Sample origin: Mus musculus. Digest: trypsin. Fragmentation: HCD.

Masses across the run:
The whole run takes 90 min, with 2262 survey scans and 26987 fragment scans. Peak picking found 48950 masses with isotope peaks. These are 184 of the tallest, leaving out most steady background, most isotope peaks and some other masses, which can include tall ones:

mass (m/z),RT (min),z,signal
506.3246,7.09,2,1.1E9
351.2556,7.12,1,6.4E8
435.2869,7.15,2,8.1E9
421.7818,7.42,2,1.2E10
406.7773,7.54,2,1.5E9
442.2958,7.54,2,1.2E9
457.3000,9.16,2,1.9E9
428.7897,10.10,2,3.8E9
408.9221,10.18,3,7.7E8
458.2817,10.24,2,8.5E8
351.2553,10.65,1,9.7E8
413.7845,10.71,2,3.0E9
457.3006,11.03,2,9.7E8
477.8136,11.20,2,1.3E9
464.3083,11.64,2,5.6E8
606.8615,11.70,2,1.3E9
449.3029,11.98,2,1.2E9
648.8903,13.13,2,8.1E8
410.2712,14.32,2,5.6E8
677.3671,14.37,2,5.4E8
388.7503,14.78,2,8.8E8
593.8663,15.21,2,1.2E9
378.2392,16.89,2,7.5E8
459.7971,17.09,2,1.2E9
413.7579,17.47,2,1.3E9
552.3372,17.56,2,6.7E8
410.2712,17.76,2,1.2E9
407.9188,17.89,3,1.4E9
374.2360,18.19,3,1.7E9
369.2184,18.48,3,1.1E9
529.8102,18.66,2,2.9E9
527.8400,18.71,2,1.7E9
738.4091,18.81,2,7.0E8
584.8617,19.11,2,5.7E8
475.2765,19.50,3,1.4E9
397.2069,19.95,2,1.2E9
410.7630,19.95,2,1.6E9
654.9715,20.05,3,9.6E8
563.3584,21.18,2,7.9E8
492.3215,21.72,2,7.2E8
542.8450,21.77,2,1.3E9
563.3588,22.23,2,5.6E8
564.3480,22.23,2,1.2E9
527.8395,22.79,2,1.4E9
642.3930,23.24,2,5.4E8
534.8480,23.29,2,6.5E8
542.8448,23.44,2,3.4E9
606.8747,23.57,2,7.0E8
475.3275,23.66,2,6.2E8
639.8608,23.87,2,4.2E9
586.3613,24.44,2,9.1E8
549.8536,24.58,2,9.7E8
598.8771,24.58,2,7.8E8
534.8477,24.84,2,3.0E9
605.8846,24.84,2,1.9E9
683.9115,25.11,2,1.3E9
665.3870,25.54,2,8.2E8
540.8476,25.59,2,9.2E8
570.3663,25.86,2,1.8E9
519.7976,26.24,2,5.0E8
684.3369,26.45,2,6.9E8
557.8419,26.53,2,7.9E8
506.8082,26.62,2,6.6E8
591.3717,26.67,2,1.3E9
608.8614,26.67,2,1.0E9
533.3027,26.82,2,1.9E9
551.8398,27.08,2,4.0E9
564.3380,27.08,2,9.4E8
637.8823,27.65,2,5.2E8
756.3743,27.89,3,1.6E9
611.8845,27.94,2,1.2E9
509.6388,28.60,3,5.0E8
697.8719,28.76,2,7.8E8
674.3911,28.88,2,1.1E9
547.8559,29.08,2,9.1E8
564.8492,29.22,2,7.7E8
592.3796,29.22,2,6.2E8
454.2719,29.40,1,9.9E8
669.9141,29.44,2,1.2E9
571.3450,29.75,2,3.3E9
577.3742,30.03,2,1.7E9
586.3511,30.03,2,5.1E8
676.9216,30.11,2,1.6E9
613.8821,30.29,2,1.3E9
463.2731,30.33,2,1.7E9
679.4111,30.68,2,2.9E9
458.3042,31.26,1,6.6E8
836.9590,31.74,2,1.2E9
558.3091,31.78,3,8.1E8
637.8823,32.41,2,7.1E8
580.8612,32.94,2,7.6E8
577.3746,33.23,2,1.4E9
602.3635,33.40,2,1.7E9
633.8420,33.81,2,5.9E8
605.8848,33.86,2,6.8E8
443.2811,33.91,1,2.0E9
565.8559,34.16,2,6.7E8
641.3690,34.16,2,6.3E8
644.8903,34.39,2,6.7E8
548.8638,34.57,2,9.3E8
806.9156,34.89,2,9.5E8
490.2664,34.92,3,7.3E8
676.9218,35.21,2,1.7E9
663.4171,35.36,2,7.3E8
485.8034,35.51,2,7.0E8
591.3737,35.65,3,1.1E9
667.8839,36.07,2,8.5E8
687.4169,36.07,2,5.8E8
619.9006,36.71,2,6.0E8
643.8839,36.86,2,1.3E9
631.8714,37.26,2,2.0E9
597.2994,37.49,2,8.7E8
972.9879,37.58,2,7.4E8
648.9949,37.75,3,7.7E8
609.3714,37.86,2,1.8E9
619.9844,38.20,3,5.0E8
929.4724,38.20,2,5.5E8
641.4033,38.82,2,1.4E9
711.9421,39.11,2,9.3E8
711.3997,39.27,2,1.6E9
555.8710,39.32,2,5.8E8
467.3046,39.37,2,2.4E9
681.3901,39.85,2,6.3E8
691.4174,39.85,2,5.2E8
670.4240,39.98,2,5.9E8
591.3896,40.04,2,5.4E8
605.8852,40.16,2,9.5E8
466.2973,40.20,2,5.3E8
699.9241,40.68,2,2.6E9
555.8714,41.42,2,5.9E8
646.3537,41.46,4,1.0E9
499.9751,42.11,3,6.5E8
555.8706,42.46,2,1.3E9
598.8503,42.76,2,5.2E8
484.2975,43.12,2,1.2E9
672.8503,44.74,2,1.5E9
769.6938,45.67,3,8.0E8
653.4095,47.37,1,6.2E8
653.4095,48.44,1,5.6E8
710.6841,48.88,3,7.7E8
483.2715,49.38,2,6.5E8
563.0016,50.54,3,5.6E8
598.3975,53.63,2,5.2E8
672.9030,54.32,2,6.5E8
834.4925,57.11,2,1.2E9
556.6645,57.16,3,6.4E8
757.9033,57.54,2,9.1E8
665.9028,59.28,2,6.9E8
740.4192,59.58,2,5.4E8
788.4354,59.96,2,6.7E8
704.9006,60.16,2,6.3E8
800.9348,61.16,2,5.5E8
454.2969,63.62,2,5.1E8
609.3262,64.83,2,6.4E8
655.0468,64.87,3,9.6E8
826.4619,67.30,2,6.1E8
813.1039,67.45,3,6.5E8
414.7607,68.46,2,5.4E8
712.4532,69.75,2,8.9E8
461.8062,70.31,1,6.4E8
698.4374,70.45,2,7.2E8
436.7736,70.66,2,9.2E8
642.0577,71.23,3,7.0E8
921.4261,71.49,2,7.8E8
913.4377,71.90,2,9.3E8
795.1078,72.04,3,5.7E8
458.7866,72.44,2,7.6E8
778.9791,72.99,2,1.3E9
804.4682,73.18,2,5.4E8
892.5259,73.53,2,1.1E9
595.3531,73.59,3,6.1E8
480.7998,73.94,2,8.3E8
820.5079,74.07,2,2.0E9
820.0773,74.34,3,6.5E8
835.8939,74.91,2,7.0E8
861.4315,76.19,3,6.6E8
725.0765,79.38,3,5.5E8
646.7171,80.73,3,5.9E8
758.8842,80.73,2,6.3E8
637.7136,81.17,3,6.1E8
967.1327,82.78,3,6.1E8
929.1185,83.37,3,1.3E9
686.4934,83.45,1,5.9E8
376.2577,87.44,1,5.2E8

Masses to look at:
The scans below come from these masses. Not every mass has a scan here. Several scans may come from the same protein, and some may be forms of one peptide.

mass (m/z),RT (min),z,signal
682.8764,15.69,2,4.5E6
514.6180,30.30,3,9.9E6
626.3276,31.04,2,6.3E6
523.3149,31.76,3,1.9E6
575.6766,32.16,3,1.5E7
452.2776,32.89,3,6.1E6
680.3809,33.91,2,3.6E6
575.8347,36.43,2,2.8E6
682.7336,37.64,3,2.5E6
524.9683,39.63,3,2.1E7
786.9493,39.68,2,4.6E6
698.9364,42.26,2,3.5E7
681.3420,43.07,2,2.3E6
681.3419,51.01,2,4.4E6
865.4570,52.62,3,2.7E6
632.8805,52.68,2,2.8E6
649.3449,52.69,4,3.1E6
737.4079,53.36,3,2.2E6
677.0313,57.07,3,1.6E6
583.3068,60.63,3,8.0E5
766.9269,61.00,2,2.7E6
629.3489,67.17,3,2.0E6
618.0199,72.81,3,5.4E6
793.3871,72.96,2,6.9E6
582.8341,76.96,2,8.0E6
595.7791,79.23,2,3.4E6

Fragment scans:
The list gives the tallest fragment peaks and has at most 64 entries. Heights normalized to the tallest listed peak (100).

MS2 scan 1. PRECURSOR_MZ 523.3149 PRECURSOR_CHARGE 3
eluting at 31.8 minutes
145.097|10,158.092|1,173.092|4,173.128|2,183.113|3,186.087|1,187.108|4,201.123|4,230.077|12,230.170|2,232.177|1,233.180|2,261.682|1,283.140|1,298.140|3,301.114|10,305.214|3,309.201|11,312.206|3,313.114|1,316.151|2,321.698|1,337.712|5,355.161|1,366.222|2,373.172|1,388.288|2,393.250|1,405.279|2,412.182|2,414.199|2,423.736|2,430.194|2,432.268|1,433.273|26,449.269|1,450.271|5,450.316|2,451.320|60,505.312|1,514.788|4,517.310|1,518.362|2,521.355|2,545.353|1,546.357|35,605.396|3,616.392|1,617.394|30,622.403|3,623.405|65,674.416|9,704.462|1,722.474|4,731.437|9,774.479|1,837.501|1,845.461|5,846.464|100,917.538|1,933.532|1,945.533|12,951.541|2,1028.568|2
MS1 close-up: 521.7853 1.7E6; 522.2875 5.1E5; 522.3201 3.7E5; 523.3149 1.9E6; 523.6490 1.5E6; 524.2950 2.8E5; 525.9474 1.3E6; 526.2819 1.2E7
What each peak is:
mz,ion
145.097,int(TA-CO)
173.092,int(TA)
173.128,int(VT-CO)
183.113,int(VT-H2O)
186.087,int(AGG)
201.123,int(VT)
230.077,int(GGD)
261.682,y2++
298.140,int(DVT-H2O)
301.114,int(AGGD)
305.214,intact tag
312.206,y3++
316.151,int(DVT)
373.172,int(GDVT)
405.279,a1
433.273,b1
451.320,y1
517.310,parent-H2O+++
518.362,a2
546.357,b2
605.396,y3-H2O
617.394,b3
623.405,y3
674.416,b4
704.462,y4-H2O
722.474,y4
731.437,b5
837.501,y5
846.464,b6
917.538,a7
933.532,y7-H2O
945.533,b7
951.541,y7
1028.568,b8-H2O
Top hit: (tmtpro)-QIAGGDVTAK(tmtpro)
Certainty: secure, 99%
From: Integrator complex subunit 3 (Ints3, Q7TPD0)

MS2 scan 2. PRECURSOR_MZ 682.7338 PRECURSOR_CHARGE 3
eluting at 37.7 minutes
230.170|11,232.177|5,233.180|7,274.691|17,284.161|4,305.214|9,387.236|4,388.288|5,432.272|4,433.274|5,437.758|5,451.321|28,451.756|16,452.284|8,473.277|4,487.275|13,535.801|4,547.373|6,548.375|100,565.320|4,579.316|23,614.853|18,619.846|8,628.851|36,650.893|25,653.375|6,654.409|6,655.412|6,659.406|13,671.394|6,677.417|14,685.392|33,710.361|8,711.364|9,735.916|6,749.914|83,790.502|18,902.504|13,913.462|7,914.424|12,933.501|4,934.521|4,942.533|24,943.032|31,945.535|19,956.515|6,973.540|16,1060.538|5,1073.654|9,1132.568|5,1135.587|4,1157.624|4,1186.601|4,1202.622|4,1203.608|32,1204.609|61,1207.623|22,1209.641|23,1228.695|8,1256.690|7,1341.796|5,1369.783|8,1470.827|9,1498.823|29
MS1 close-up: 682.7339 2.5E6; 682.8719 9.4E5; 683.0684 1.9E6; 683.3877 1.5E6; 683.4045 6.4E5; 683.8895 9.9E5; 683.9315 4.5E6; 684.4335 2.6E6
What each peak is:
mz,ion
274.691,y2++
284.161,int(PSV)
305.214,intact tag
387.236,b4++
451.321,y1
451.756,b5++
487.275,b6++
535.801,b7++
548.375,y2
579.316,b8++
619.846,b9-H2O++
628.851,b9++
659.406,y3-H2O
677.417,y3
685.392,b10++
749.914,b11++
790.502,y4
902.504,b5
956.515,b6-NH3
973.540,b6
1073.654,y7
1157.624,b8
1228.695,a9
1256.690,b9
1369.783,b10
1470.827,a11
1498.823,b11
Top hit: (tmtpro)-RTPNEAPSVLEPK(tmtpro)
Certainty: secure, 99%
From: Arginine/serine-rich protein PNISR (Pnisr, A2AJT4)

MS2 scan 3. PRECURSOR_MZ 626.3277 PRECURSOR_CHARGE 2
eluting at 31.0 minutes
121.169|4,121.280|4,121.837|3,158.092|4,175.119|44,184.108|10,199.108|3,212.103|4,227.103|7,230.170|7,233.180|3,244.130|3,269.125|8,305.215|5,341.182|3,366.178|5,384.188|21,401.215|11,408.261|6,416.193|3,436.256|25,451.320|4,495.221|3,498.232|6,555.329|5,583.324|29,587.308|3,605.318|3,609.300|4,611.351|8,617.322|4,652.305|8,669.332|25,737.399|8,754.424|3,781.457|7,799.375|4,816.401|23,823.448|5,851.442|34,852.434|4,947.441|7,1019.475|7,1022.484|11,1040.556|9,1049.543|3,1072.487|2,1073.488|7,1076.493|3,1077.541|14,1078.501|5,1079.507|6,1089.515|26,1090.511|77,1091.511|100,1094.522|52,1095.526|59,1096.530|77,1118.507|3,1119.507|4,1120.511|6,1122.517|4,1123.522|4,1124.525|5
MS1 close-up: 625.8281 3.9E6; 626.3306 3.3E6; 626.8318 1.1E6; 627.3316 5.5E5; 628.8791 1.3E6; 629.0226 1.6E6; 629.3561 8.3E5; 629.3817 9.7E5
What each peak is:
mz,ion
158.092,y1-NH3
175.119,y1
269.125,int(PGN)
305.215,intact tag
366.178,int(PGNP)
384.188,y3-NH3
401.215,y3
408.261,a1
416.193,int(FPGN)
436.256,b1
495.221,int(PGNPE)
498.232,y4-NH3
555.329,a2
583.324,b2
617.322,parent-H2O++
652.305,y6-NH3
669.332,y6
737.399,b4
799.375,y7-NH3
816.401,y7
823.448,a5
851.442,b5
1049.543,a7
1077.541,b7
Top hit: (tmtpro)-MFPGNPER
Certainty: secure, 98%
From: Solute carrier family 12 member 5 (Slc12a5, Q91V14)

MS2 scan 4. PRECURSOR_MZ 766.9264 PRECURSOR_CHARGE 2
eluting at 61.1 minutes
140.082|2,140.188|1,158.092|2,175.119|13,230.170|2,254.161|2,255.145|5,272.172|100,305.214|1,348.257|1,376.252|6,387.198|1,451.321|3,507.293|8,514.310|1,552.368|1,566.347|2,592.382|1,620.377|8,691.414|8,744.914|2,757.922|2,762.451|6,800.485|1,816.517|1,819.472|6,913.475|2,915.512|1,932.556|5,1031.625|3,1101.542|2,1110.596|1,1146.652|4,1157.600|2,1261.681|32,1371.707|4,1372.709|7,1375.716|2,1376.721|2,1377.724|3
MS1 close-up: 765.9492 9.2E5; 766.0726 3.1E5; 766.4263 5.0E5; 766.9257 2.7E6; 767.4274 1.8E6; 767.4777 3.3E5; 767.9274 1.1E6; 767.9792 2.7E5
What each peak is:
mz,ion
158.092,y1-NH3
175.119,y1
254.161,y2-H2O
255.145,y2-NH3
272.172,y2
305.214,intact tag
348.257,a1
376.252,b1
387.198,y3
507.293,b2
592.382,a3
620.377,b3
691.414,b4
757.922,parent-H2O++
762.451,b5
819.472,b6
913.475,y9
932.556,b7
1031.625,b8
1146.652,b9
1157.600,y11
1261.681,b10
Top hit: (tmtpro)-AMIAAGLVDDPR
Certainty: secure, 99%
From: Heat shock protein 75 kDa, mitochondrial (Trap1, Q9CQN1)

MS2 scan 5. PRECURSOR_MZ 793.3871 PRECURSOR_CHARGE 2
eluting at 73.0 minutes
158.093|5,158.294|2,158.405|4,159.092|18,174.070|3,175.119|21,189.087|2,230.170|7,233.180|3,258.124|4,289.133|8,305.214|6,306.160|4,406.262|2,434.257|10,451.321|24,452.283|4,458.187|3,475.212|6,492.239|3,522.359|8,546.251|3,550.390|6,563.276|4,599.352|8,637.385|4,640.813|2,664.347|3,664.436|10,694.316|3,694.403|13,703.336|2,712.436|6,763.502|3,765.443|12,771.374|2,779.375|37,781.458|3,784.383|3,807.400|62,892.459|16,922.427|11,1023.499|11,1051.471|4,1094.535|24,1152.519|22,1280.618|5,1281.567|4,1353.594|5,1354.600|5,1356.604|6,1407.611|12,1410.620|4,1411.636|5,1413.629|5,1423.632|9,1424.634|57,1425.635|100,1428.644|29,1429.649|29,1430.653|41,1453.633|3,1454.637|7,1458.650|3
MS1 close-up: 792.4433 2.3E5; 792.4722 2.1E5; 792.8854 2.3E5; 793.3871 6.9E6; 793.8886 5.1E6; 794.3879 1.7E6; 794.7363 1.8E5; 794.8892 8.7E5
What each peak is:
mz,ion
158.093,y1-NH3
159.092,immonium W
175.119,y1
289.133,y2-NH3
305.214,intact tag
306.160,y2
406.262,a1
434.257,b1
475.212,y3-NH3
492.239,y3
546.251,y4-NH3
563.276,y4
664.347,b3
694.316,y5
779.375,b4
784.383,parent-H2O++
807.400,y6
892.459,b5
922.427,y7
1023.499,b6
1051.471,y8
1094.535,b7
1152.519,y9
1280.618,b8
Top hit: (tmtpro)-ETEDLMAWMR
Certainty: secure, 99%
From: Heat shock protein 75 kDa, mitochondrial (Trap1, Q9CQN1)

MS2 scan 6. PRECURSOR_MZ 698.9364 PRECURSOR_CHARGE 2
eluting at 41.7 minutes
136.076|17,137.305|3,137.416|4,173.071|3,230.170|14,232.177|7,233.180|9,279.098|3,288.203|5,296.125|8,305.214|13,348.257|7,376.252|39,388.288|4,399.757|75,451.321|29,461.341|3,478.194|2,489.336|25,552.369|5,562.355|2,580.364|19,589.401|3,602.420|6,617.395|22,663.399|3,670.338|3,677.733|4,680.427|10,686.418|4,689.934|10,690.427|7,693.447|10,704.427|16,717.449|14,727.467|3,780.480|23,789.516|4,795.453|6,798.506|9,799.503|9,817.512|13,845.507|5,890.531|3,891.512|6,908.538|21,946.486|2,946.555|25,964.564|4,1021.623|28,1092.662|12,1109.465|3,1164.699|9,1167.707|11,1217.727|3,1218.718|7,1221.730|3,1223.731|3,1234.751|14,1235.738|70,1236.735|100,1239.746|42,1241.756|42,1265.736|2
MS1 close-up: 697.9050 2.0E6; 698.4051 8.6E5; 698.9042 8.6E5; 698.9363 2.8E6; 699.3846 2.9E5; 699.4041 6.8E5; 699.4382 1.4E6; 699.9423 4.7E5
What each peak is:
mz,ion
305.214,intact tag
348.257,a1
376.252,b1
451.321,y1
461.341,a2
489.336,b2
562.355,y2-H2O
580.364,y2
589.401,a3
617.395,b3
686.418,b4-H2O
689.934,parent-H2O++
690.427,parent-NH3++
693.447,y3
704.427,b4
780.480,y4
789.516,a5
799.503,b5-H2O
817.512,b5
890.531,y5-H2O
891.512,y5-NH3
908.538,y5
946.555,b6
1021.623,y6
Top hit: (tmtpro)-ALQSIEK(tmtpro)
Certainty: secure, 99%
From: Transmembrane protein 205 (Tmem205, Q91XE8)

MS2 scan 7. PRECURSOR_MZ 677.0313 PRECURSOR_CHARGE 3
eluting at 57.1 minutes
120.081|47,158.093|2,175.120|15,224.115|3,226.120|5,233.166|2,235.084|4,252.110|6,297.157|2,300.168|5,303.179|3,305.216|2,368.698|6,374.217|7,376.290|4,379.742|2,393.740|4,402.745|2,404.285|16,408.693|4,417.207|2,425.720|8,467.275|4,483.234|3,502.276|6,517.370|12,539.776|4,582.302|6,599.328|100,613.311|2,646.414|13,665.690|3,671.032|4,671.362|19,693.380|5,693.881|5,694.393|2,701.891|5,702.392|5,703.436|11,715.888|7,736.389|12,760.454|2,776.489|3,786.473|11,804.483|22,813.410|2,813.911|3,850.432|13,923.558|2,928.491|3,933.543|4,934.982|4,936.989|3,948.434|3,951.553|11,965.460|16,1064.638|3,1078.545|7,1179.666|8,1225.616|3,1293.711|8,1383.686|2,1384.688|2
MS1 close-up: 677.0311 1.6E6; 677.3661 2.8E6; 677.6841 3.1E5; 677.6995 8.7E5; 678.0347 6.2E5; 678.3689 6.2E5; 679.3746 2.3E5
What each peak is:
mz,ion
120.081,immonium F
158.093,y1-NH3
175.120,y1
224.115,int(NH-CO)
226.120,int(PQ)
252.110,int(NH)
297.157,int(PQA)
300.168,y5++
303.179,y2
305.216,intact tag
368.698,y6++
374.217,y3
376.290,a1
404.285,b1
417.207,y7-NH3++
425.720,y7++
483.234,y8++
502.276,y4
517.370,b2
539.776,y9++
582.302,y5-NH3
599.328,y5
613.311,y10++
646.414,b3
671.032,parent-H2O+++
671.362,parent-NH3+++
703.436,b4
715.888,b10++
736.389,y6
776.489,a5
786.473,b5-H2O
804.483,b5
813.410,y14++
813.911,y14++ isotope
850.432,y7
923.558,a6
933.543,b6-H2O
948.434,y8-NH3
951.553,b6
965.460,y8
1064.638,b7
1078.545,y9
1179.666,b8
1225.616,y10
1293.711,b9
1383.686,y12
1384.688,y12 isotope
Top hit: (tmtpro)-VLEGTFLDNHPQAQR
Certainty: secure, 99%
From: Solute carrier family 12 member 5 (Slc12a5, Q91V14)

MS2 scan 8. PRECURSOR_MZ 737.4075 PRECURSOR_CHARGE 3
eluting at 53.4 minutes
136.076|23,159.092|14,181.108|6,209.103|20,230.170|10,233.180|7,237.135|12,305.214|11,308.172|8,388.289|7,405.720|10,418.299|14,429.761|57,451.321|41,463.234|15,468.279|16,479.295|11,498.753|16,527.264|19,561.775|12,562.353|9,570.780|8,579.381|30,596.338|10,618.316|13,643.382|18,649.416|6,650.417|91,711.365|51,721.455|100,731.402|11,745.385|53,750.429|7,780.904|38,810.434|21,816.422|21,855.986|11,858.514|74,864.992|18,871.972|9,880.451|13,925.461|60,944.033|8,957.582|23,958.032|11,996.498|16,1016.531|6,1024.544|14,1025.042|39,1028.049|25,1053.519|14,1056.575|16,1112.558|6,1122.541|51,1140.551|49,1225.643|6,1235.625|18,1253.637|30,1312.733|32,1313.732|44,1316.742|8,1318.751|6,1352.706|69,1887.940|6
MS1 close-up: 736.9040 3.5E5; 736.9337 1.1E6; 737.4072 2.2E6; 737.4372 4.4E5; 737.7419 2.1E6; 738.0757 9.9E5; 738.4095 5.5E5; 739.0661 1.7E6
What each peak is:
mz,ion
136.076,immonium Y
181.108,int(HA-CO)
209.103,int(HA)
237.135,int(VH)
305.214,intact tag
308.172,int(VHA)
429.761,y5++
451.321,y1
468.279,b1
479.295,y6++
562.353,y2-NH3
579.381,y2
596.338,b3
643.382,y10++
650.417,y3
711.365,b4
721.455,y4
731.402,parent-H2O+++
745.385,b12++
750.429,y12++
780.904,b13++
810.434,b5
816.422,b14++
858.514,y5
871.972,y15++
880.451,b15++
925.461,b6
957.582,y6
996.498,b7
1053.519,b8
1112.558,a9
1122.541,b9-H2O
1140.551,b9
1225.643,a10
1235.625,b10-H2O
1253.637,b10
1352.706,b11
Top hit: (tmtpro)-YGADVDAGSIVHAAQK(tmtpro)
Certainty: secure, 99%
From: Protein phosphatase 1 regulatory subunit 29 (Elfn2, Q68FM6)

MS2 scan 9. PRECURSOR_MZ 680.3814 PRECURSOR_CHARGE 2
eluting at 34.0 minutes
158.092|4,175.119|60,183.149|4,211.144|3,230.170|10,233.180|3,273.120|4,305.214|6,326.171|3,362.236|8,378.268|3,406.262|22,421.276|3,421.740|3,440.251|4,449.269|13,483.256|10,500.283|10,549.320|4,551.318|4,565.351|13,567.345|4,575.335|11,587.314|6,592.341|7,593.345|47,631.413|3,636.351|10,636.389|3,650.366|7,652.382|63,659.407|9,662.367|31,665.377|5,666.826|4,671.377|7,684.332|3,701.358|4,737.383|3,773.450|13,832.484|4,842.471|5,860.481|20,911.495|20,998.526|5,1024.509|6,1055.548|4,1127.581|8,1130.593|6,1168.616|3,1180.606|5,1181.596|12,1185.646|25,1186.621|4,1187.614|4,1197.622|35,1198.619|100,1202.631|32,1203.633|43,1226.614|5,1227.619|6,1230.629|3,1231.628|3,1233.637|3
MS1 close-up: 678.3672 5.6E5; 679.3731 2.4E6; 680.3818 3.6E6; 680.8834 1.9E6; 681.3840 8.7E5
What each peak is:
mz,ion
158.092,y1-NH3
175.119,y1
273.120,y2-NH3
305.214,intact tag
326.171,int(PLD)
362.236,b1
421.276,a2
449.269,b2
483.256,y4-NH3
500.283,y4
587.314,y5
631.413,a4
659.407,b4
671.377,parent-H2O++
684.332,y6-NH3
701.358,y6
773.450,b5
832.484,a6
842.471,b6-H2O
860.481,b6
911.495,y8
998.526,y9
1168.616,b9-NH3
1185.646,b9
Top hit: (tmtpro)-GSPLNSPLDR
Certainty: secure, 99%
From: Protein phosphatase 1 regulatory subunit 29 (Elfn2, Q68FM6)

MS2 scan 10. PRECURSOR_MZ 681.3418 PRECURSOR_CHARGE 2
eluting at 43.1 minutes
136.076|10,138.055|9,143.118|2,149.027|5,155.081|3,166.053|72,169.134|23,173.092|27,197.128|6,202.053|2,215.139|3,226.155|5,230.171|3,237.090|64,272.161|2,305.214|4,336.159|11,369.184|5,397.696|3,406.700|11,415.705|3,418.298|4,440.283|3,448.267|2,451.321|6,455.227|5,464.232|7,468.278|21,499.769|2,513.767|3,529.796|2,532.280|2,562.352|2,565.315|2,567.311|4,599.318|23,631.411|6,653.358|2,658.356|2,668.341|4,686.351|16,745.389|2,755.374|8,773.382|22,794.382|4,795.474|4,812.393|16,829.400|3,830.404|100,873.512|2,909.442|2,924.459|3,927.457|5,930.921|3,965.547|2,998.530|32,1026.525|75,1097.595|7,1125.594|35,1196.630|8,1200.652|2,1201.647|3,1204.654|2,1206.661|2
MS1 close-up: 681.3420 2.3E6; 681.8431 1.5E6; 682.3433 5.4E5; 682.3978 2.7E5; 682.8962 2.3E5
What each peak is:
mz,ion
136.076,immonium Y
155.081,int(GP)
166.053,y1
169.134,int(PV-CO)
173.092,y2-CH4SO
197.128,int(PV)
237.090,y2
272.161,y3-CH4SO
305.214,intact tag
336.159,y3
440.283,a1
468.278,b1
532.280,y5
599.318,b2
658.356,a3
668.341,b3-H2O
686.351,b3
745.389,a4
755.374,b4-H2O
773.382,b4
812.393,b5-H2O
830.404,b5
909.442,b6-H2O
927.457,b6
998.530,a7
1026.525,b7
1097.595,a8
1125.594,b8
1196.630,b9
Top hit: (tmtpro)-YMSSGPVVAM(ox)
Certainty: secure, 99%
From: Nucleoside diphosphate kinase 3 (Nme3, Q9WV85) (or a close relative)

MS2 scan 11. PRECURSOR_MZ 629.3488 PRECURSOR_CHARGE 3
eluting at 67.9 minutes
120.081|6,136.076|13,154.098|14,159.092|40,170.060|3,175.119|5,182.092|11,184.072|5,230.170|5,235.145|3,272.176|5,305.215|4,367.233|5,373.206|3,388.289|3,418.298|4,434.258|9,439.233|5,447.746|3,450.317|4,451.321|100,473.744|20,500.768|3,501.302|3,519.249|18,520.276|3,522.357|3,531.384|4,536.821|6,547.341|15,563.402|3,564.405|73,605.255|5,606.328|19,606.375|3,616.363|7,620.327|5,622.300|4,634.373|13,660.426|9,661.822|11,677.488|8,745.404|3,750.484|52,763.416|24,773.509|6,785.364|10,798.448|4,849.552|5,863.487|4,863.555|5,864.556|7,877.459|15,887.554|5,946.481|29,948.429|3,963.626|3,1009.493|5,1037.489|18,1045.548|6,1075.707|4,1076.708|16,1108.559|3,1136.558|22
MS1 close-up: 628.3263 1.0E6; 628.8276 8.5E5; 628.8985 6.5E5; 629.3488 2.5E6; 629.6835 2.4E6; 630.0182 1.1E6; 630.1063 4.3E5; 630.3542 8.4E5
What each peak is:
mz,ion
159.092,immonium W
305.215,intact tag
367.233,y3-NH3++
434.258,b1
451.321,y1
547.341,b2
564.405,y2
606.375,a3
616.363,b3-H2O
634.373,b3
745.404,b4-H2O
750.484,y3
763.416,b4
849.552,y4
877.459,b5
1009.493,a6
1037.489,b6
1108.559,a7
1136.558,b7
Top hit: (tmtpro)-ELSENC(cam)VWLK(tmtpro)
Certainty: secure, 99%
From: Protein diaphanous homolog 2 (Diaph2, O70566)

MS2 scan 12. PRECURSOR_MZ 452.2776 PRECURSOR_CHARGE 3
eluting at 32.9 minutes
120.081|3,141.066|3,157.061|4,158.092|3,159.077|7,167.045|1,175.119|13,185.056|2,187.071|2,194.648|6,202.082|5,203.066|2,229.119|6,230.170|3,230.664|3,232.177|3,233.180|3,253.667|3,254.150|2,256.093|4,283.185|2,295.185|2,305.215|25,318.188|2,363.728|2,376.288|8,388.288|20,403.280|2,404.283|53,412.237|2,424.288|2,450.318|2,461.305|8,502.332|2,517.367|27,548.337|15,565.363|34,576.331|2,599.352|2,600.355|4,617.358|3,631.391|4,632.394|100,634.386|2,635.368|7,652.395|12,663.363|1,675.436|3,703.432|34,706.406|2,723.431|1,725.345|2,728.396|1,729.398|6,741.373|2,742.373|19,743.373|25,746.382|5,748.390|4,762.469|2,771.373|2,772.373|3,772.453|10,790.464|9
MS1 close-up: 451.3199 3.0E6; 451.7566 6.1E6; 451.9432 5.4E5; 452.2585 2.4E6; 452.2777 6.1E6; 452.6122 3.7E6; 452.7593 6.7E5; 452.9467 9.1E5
What each peak is:
mz,ion
141.066,int(AS-H2O)
159.077,int(AS)
187.071,int(DA)
202.082,int(SN)
229.119,int(LD)
283.185,y2++
305.215,intact tag
318.188,y3-NH3++
376.288,a1
404.283,b1
517.367,b2
548.337,y2-NH3
565.363,y2
632.394,b3
634.386,y3-H2O
635.368,y3-NH3
652.395,y3
675.436,a4
703.432,b4
706.406,y4-NH3
723.431,y4
762.469,a5
772.453,b5-H2O
790.464,b5
Top hit: (tmtpro)-VLDASNK(tmtpro)
Certainty: secure, 99%
From: Rho guanine nucleotide exchange factor 9 (Arhgef9, Q3UTH8)

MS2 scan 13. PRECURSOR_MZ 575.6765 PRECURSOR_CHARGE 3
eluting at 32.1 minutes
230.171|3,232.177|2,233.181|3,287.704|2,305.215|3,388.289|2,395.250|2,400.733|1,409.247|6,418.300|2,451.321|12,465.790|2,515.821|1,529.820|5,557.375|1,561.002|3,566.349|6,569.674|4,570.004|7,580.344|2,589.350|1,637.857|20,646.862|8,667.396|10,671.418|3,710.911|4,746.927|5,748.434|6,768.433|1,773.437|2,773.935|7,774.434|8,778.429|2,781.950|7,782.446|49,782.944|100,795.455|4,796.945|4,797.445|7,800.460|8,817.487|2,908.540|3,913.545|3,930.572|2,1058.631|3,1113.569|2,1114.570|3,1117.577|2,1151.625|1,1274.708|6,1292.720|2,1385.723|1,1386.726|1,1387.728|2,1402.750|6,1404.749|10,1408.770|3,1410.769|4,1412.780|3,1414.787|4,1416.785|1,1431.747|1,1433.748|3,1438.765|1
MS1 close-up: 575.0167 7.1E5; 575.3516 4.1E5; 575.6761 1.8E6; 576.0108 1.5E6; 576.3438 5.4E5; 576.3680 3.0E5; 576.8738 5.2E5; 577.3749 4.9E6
What each peak is:
mz,ion
287.704,b2++
305.215,intact tag
400.733,b4-NH3++
409.247,b4++
418.300,b1
451.321,y1
465.790,b5++
529.820,b6++
557.375,b2-NH3
566.349,y2
569.674,parent-H2O+++
570.004,parent-NH3+++
580.344,b7++
637.857,b8++
667.396,y3
671.418,b3-NH3
778.429,y4-NH3
795.455,y4
800.460,b4-NH3
817.487,b4
908.540,y5
913.545,b5-NH3
930.572,b5
1058.631,b6
1151.625,y7
1274.708,b8
Top hit: (tmtpro)-LRNELQTDK(tmtpro)
Certainty: secure, 99%
From: Damage-control phosphatase ARMT1 (Armt1, A6H630)

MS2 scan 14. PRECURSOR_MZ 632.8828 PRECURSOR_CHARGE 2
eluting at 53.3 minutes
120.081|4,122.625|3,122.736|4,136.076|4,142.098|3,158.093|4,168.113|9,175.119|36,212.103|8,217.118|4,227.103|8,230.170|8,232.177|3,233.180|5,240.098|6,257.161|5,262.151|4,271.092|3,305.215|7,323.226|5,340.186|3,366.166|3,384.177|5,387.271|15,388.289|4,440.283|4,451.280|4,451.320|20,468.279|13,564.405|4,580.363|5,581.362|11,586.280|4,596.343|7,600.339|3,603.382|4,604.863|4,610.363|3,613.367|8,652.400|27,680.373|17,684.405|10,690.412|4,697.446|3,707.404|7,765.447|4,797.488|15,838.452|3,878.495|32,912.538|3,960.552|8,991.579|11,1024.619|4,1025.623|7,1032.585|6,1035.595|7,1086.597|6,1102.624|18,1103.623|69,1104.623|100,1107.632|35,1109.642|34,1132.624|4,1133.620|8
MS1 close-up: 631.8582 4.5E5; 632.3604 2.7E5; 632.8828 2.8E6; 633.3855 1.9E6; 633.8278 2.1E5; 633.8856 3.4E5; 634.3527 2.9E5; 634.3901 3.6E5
What each peak is:
mz,ion
136.076,immonium Y
158.093,y1-NH3
175.119,y1
257.161,y2-NH3
305.215,intact tag
340.186,int(PEI)
387.271,y3
440.283,a1
468.279,b1
581.362,b2
596.343,y5-NH3
613.367,y5
652.400,b3
684.405,y6
797.488,y7
878.495,b5
991.579,b6
Top hit: (tmtpro)-YLAPEIVR
Certainty: secure, 99%
From: Kinase suppressor of Ras 1 (Ksr1, Q61097)

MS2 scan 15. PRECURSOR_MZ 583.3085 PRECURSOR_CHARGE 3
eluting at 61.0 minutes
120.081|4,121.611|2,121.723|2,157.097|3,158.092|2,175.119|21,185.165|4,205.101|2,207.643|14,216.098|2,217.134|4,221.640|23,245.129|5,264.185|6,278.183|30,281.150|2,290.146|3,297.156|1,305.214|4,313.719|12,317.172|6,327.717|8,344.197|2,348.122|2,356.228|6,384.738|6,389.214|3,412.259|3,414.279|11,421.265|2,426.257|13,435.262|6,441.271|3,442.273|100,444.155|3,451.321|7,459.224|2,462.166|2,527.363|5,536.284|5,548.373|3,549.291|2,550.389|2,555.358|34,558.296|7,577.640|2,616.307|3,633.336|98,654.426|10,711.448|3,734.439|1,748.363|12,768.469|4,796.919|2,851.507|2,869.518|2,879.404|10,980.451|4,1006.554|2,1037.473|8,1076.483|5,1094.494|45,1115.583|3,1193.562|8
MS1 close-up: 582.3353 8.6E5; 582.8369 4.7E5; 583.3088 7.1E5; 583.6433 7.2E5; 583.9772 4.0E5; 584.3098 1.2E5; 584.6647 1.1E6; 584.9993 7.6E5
What each peak is:
mz,ion
120.081,immonium F
157.097,int(VG)
158.092,y1-NH3
175.119,y1
216.098,int(GGT)
217.134,int(PF-CO)
221.640,b1++
245.129,int(PF)
278.183,b2++
290.146,y2
305.214,intact tag
317.172,y5++
327.717,b3++
344.197,int(PFV)
348.122,int(TMD)
356.228,b4++
384.738,b5++
389.214,y3
414.279,a1
426.257,b6-H2O++
435.262,b6++
442.273,b1
459.224,int(DPFV)
527.363,a2
536.284,y4
549.291,b8-H2O++
555.358,b2
558.296,b8++
616.307,y5-NH3
633.336,y5
654.426,b3
711.448,b4
748.363,y6
768.469,b5
851.507,b6-H2O
869.518,b6
879.404,y7
980.451,y8
1037.473,y9
1076.483,y10-H2O
1094.494,y10
1115.583,b8
1193.562,y11
Top hit: (tmtpro)-HLVGGTMDPFVDR
Certainty: secure, 99%
From: Nucleoporin NUP188 (Nup188, Q6ZQH8)

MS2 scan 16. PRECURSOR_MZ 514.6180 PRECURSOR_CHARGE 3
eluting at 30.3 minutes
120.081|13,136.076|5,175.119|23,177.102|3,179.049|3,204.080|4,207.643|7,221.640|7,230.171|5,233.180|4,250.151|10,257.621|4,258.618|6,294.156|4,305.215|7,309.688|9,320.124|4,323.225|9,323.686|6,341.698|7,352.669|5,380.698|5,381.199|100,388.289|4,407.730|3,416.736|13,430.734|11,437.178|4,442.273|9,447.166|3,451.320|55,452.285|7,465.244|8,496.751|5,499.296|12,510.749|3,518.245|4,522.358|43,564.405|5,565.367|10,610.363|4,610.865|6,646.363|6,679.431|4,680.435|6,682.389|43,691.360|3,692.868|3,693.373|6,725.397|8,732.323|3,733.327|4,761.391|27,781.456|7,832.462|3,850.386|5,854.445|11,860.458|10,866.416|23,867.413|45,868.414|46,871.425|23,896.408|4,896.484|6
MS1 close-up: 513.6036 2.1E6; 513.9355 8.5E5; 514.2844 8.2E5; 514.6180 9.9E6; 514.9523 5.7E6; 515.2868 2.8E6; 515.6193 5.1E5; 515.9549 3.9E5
What each peak is:
mz,ion
120.081,immonium F
221.640,b1++
250.151,b2++
305.215,intact tag
320.124,int(GFD)
323.686,b3++
341.698,y3++
381.199,b4++
430.734,b5++
442.273,b1
451.320,y1
499.296,b2
510.749,b6++
522.358,y2
646.363,b3
682.389,y3
761.391,b4
781.456,y4
832.462,a5
860.458,b5
896.484,y5
Top hit: (tmtpro)-HGFDVC(cam)AK(tmtpro)
Certainty: secure, 99%
From: Solute carrier family 12 member 5 (Slc12a5, Q91V14)

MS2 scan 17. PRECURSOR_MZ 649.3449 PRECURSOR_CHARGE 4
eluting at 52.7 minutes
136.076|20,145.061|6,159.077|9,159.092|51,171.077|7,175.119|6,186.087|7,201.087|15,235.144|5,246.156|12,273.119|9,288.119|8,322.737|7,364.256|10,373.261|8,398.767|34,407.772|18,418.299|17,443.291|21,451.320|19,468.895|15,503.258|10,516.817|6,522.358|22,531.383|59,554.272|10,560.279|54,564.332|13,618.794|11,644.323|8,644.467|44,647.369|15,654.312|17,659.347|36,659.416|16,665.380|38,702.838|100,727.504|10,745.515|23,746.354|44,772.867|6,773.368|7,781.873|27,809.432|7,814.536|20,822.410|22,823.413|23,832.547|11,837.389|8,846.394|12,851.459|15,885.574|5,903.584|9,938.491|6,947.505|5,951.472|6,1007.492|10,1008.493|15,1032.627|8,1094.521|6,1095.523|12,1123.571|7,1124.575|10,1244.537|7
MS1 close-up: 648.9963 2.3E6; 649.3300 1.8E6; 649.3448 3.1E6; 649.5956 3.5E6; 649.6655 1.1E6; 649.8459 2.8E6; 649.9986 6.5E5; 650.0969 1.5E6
What each peak is:
mz,ion
159.077,int(SA)
201.087,int(AE)
288.119,int(SAE)
418.299,b1
451.320,y1
468.895,y9+++
522.358,y2
531.383,b2
554.272,y6++
618.794,y7++
644.467,b3
654.312,y8++
659.416,y3
702.838,y9++
727.504,b4-H2O
745.515,b4
746.354,y10++
772.867,y11-H2O++
773.368,y11-H2O++ isotope
781.873,y11++
814.536,b5-H2O
832.547,b5
837.389,y12-H2O++
846.394,y12++
885.574,b6-H2O
903.584,b6
947.505,y5
1032.627,b7
Top hit: (tmtpro)-LIITSAEASPAEC(cam)C(cam)QHAK(tmtpro)
Certainty: secure, 99%
From: GTPase-activating protein and VPS9 domain-containing protein 1 (Gapvd1, Q6PAR5)

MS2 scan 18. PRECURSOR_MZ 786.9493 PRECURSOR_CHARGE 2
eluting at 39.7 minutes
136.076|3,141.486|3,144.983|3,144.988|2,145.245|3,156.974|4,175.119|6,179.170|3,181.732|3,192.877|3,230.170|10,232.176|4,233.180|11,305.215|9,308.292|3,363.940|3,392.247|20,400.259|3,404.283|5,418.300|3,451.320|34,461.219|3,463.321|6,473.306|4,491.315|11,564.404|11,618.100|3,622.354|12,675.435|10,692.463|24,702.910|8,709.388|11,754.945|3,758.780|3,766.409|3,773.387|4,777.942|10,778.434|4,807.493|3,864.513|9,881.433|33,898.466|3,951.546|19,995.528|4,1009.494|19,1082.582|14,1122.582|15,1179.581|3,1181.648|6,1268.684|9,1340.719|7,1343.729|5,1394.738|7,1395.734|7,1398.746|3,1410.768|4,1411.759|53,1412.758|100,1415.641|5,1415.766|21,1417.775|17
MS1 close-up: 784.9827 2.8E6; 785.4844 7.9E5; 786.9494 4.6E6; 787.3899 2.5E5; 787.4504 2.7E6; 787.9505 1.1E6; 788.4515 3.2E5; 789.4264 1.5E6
What each peak is:
mz,ion
305.215,intact tag
392.247,b1
451.320,y1
463.321,a2
473.306,b2-H2O
491.315,b2
564.404,y2
622.354,b3
675.435,y3-NH3
692.463,y3
709.388,b4
766.409,b5
777.942,parent-H2O++
778.434,parent-NH3++
807.493,y4
864.513,y5
881.433,b6
951.546,y6
1009.494,b7
1082.582,y7
1122.582,b8
1181.648,y8
Top hit: (tmtpro)-SVMSGDQLK(tmtpro)
Certainty: secure, 99%
From: GTPase-activating protein and VPS9 domain-containing protein 1 (Gapvd1, Q6PAR5)

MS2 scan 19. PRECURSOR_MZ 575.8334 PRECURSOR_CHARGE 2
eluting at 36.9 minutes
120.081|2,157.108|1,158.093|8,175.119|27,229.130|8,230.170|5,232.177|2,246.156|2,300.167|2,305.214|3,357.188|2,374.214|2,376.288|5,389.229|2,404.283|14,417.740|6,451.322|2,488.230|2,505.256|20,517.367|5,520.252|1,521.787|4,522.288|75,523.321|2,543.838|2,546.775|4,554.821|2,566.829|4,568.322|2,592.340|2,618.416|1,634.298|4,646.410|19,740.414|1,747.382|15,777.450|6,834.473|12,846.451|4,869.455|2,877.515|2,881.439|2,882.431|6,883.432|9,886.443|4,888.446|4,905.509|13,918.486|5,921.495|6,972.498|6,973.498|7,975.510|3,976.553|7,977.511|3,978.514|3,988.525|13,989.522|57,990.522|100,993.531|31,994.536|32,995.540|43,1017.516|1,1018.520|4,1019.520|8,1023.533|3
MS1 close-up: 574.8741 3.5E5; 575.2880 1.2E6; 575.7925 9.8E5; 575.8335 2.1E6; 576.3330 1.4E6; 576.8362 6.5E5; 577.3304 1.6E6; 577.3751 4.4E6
What each peak is:
mz,ion
157.108,y1-H2O
158.093,y1-NH3
175.119,y1
229.130,y2-NH3
246.156,y2
300.167,y3-NH3
305.214,intact tag
357.188,y4-NH3
374.214,y4
376.288,a1
404.283,b1
488.230,y5-NH3
505.256,y5
517.367,b2
566.829,parent-H2O++
618.416,a3
634.298,y6
646.410,b3
747.382,y7
777.450,b4
834.473,b5
877.515,a6
905.509,b6
976.553,b7
Top hit: (tmtpro)-VLEMGAAR
Certainty: secure, 99%
From: Heat shock protein 75 kDa, mitochondrial (Trap1, Q9CQN1)

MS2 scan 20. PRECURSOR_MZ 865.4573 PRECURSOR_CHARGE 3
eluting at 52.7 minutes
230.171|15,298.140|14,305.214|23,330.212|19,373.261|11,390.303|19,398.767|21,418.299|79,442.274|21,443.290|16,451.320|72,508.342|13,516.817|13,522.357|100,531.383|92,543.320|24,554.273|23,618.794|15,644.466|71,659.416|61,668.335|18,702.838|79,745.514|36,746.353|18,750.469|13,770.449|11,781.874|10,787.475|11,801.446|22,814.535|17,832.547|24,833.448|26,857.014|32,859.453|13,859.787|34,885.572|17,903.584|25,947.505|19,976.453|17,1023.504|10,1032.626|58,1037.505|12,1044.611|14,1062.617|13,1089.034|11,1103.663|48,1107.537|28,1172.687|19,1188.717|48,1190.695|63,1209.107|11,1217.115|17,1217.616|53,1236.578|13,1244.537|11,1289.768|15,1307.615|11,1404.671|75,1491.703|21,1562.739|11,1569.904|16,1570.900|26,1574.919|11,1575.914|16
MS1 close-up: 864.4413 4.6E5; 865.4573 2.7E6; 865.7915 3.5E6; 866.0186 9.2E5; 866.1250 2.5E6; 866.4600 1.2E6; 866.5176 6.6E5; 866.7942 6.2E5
Same neutral mass as scan 17, at another charge and at about the same time. Shared peaks include scan 17's y2, y3, y5, y6++, y7++, y9++, y10++ and y11++.
What each peak is:
mz,ion
298.140,int(PAE)
305.214,intact tag
330.212,y3++
390.303,a1
418.299,b1
451.320,y1
522.357,y2
531.383,b2
554.273,y6++
618.794,y7++
644.466,b3
659.416,y3
702.838,y9++
745.514,b4
746.353,y10++
770.449,y4-NH3
781.874,y11++
787.475,y4
814.535,b5-H2O
832.547,b5
859.453,parent-H2O+++
859.787,parent-NH3+++
885.572,b6-H2O
903.584,b6
947.505,y5
1032.626,b7
1089.034,y17++
1103.663,b8
1107.537,y6
1172.687,b9-H2O
1190.695,b9
1236.578,y7
1307.615,y8
1404.671,y9
1491.703,y10
1562.739,y11
Top hit: (tmtpro)-LIITSAEASPAEC(cam)C(cam)QHAK(tmtpro)
Certainty: secure, 99%
From: GTPase-activating protein and VPS9 domain-containing protein 1 (Gapvd1, Q6PAR5)

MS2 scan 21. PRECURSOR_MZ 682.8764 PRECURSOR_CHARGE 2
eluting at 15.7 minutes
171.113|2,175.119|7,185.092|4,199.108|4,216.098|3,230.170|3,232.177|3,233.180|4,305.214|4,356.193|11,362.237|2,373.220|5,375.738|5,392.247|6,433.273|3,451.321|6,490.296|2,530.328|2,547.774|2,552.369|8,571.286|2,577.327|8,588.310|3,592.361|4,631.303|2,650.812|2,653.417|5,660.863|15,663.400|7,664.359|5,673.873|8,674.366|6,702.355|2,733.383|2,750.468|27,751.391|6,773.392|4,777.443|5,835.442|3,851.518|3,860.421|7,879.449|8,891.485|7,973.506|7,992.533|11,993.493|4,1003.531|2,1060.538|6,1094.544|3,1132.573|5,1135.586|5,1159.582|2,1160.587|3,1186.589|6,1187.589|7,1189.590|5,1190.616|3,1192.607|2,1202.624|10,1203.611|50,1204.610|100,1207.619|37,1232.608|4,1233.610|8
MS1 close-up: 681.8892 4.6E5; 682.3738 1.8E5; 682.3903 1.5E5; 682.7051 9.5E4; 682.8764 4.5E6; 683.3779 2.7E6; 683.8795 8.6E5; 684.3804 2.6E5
What each peak is:
mz,ion
175.119,y1
305.214,intact tag
356.193,y3-NH3
373.220,y3
392.247,b1
571.286,y5-NH3
588.310,y5
592.361,b3
663.400,b4
673.873,parent-H2O++
674.366,parent-NH3++
702.355,y6
773.392,y7
777.443,b5
860.421,y8
891.485,b6
973.506,y9
992.533,b7
Top hit: (tmtpro)-SLSANNTPTR
Certainty: secure, 99%
From: Cell division cycle protein 23 homolog (Cdc23, Q8BGZ4)

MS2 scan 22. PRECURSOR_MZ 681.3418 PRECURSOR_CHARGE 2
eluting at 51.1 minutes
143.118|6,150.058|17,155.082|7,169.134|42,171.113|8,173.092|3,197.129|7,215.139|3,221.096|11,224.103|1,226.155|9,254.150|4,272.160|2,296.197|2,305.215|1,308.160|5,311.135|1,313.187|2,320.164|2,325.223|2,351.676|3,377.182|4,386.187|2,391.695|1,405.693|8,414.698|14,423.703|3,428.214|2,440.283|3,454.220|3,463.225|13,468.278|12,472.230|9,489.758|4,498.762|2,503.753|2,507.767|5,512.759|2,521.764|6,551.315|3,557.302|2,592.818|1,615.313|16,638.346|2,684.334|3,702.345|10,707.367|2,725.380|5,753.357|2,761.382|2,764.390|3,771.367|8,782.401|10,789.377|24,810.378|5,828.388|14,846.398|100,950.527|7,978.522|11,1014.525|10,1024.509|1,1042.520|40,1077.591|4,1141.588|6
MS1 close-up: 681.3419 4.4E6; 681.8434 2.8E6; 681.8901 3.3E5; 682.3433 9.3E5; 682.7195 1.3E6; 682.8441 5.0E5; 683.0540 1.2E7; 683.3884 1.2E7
What each peak is:
mz,ion
143.118,int(VA-CO)
150.058,y1
155.082,int(GP)
169.134,int(PV-CO)
171.113,int(VA)
197.129,int(PV)
221.096,y2
254.150,int(GPV)
296.197,int(PVV)
305.215,intact tag
320.164,y3
440.283,a1
468.278,b1
551.315,b2-CH4SO
615.313,b2
638.346,b3-CH4SO
684.334,b3-H2O
702.345,b3
725.380,b4-CH4SO
761.382,a4
771.367,b4-H2O
782.401,b5-CH4SO
789.377,b4
828.388,b5-H2O
846.398,b5
978.522,b7-CH4SO
1014.525,a7
1024.509,b7-H2O
1042.520,b7
1077.591,b8-CH4SO
1141.588,b8
Top hit: (tmtpro)-YM(ox)SSGPVVAM
Certainty: secure, 99%
From: Nucleoside diphosphate kinase 3 (Nme3, Q9WV85) (or a close relative)

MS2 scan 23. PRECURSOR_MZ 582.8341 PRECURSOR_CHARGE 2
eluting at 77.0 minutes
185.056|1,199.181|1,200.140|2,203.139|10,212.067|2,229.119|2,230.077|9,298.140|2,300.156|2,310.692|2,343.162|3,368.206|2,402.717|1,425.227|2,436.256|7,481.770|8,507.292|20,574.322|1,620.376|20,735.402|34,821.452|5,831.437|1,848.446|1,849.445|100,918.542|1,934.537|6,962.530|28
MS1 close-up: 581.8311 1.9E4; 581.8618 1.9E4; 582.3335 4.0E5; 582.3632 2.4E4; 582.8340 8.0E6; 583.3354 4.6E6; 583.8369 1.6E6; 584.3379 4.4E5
What each peak is:
mz,ion
203.139,y2
229.119,int(LD)
230.077,int(DN)
300.156,int(ALD)
343.162,int(LDN)
436.256,b1
507.292,b2
574.322,parent-NH3++
620.376,b3
735.402,b4
821.452,a5
831.437,b5-H2O
849.445,b5
934.537,a6
962.530,b6
Top hit: (tmtpro)-MALDNLLA
Certainty: secure, 99%
From: GTPase-activating protein and VPS9 domain-containing protein 1 (Gapvd1, Q6PAR5)

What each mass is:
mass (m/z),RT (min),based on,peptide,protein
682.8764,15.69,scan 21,(tmtpro)-SLSANNTPTR,Cdc23
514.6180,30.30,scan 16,(tmtpro)-HGFDVC(cam)AK(tmtpro),Slc12a5
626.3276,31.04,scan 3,(tmtpro)-MFPGNPER,Slc12a5
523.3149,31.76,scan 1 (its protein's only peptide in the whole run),(tmtpro)-QIAGGDVTAK(tmtpro),Ints3 (rests on one peptide)
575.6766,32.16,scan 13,(tmtpro)-LRNELQTDK(tmtpro),Armt1
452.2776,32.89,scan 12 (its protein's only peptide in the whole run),(tmtpro)-VLDASNK(tmtpro),Arhgef9 (rests on one peptide)
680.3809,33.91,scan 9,(tmtpro)-GSPLNSPLDR,Elfn2
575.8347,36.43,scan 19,(tmtpro)-VLEMGAAR,Trap1
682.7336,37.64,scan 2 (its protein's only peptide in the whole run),(tmtpro)-RTPNEAPSVLEPK(tmtpro),Pnisr (rests on one peptide)
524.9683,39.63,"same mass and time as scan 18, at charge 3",(tmtpro)-SVMSGDQLK(tmtpro),Gapvd1
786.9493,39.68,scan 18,(tmtpro)-SVMSGDQLK(tmtpro),Gapvd1
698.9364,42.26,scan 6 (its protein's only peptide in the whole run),(tmtpro)-ALQSIEK(tmtpro),Tmem205 (rests on one peptide)
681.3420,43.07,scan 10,(tmtpro)-YMSSGPVVAM(ox),Nme3 (or a close relative)
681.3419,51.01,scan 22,(tmtpro)-YM(ox)SSGPVVAM,Nme3 (or a close relative)
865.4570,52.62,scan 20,(tmtpro)-LIITSAEASPAEC(cam)C(cam)QHAK(tmtpro),Gapvd1
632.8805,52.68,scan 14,(tmtpro)-YLAPEIVR,Ksr1
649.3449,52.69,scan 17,(tmtpro)-LIITSAEASPAEC(cam)C(cam)QHAK(tmtpro),Gapvd1
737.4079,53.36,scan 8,(tmtpro)-YGADVDAGSIVHAAQK(tmtpro),Elfn2
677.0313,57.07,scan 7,(tmtpro)-VLEGTFLDNHPQAQR,Slc12a5
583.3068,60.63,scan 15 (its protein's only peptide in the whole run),(tmtpro)-HLVGGTMDPFVDR,Nup188 (rests on one peptide)
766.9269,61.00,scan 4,(tmtpro)-AMIAAGLVDDPR,Trap1
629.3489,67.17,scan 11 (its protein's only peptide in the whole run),(tmtpro)-ELSENC(cam)VWLK(tmtpro),Diaph2 (rests on one peptide)
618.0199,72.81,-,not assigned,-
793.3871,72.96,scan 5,(tmtpro)-ETEDLMAWMR,Trap1
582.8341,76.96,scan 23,(tmtpro)-MALDNLLA,Gapvd1
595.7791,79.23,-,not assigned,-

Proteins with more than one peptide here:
- Scans 3, 7 and 16: 3 peptides of Solute carrier family 12 member 5 (Slc12a5, Q91V14). These scans cover residues 320-327, 733-747 and 836-843 of its 1138 residues.
- Scans 4, 5 and 19: 3 peptides of Heat shock protein 75 kDa, mitochondrial (Trap1, Q9CQN1). These scans cover residues 580-589, 614-621 and 678-689 of its 706 residues.
- Scans 8 and 9: 2 peptides of Protein phosphatase 1 regulatory subunit 29 (Elfn2, Q68FM6). These scans cover residues 443-458 and 670-679 of its 823 residues.
- Scans 17, 18, 20 and 23: 3 peptides of GTPase-activating protein and VPS9 domain-containing protein 1 (Gapvd1, Q6PAR5). These scans cover residues 58-75, 423-431 and 435-442 of its 1458 residues.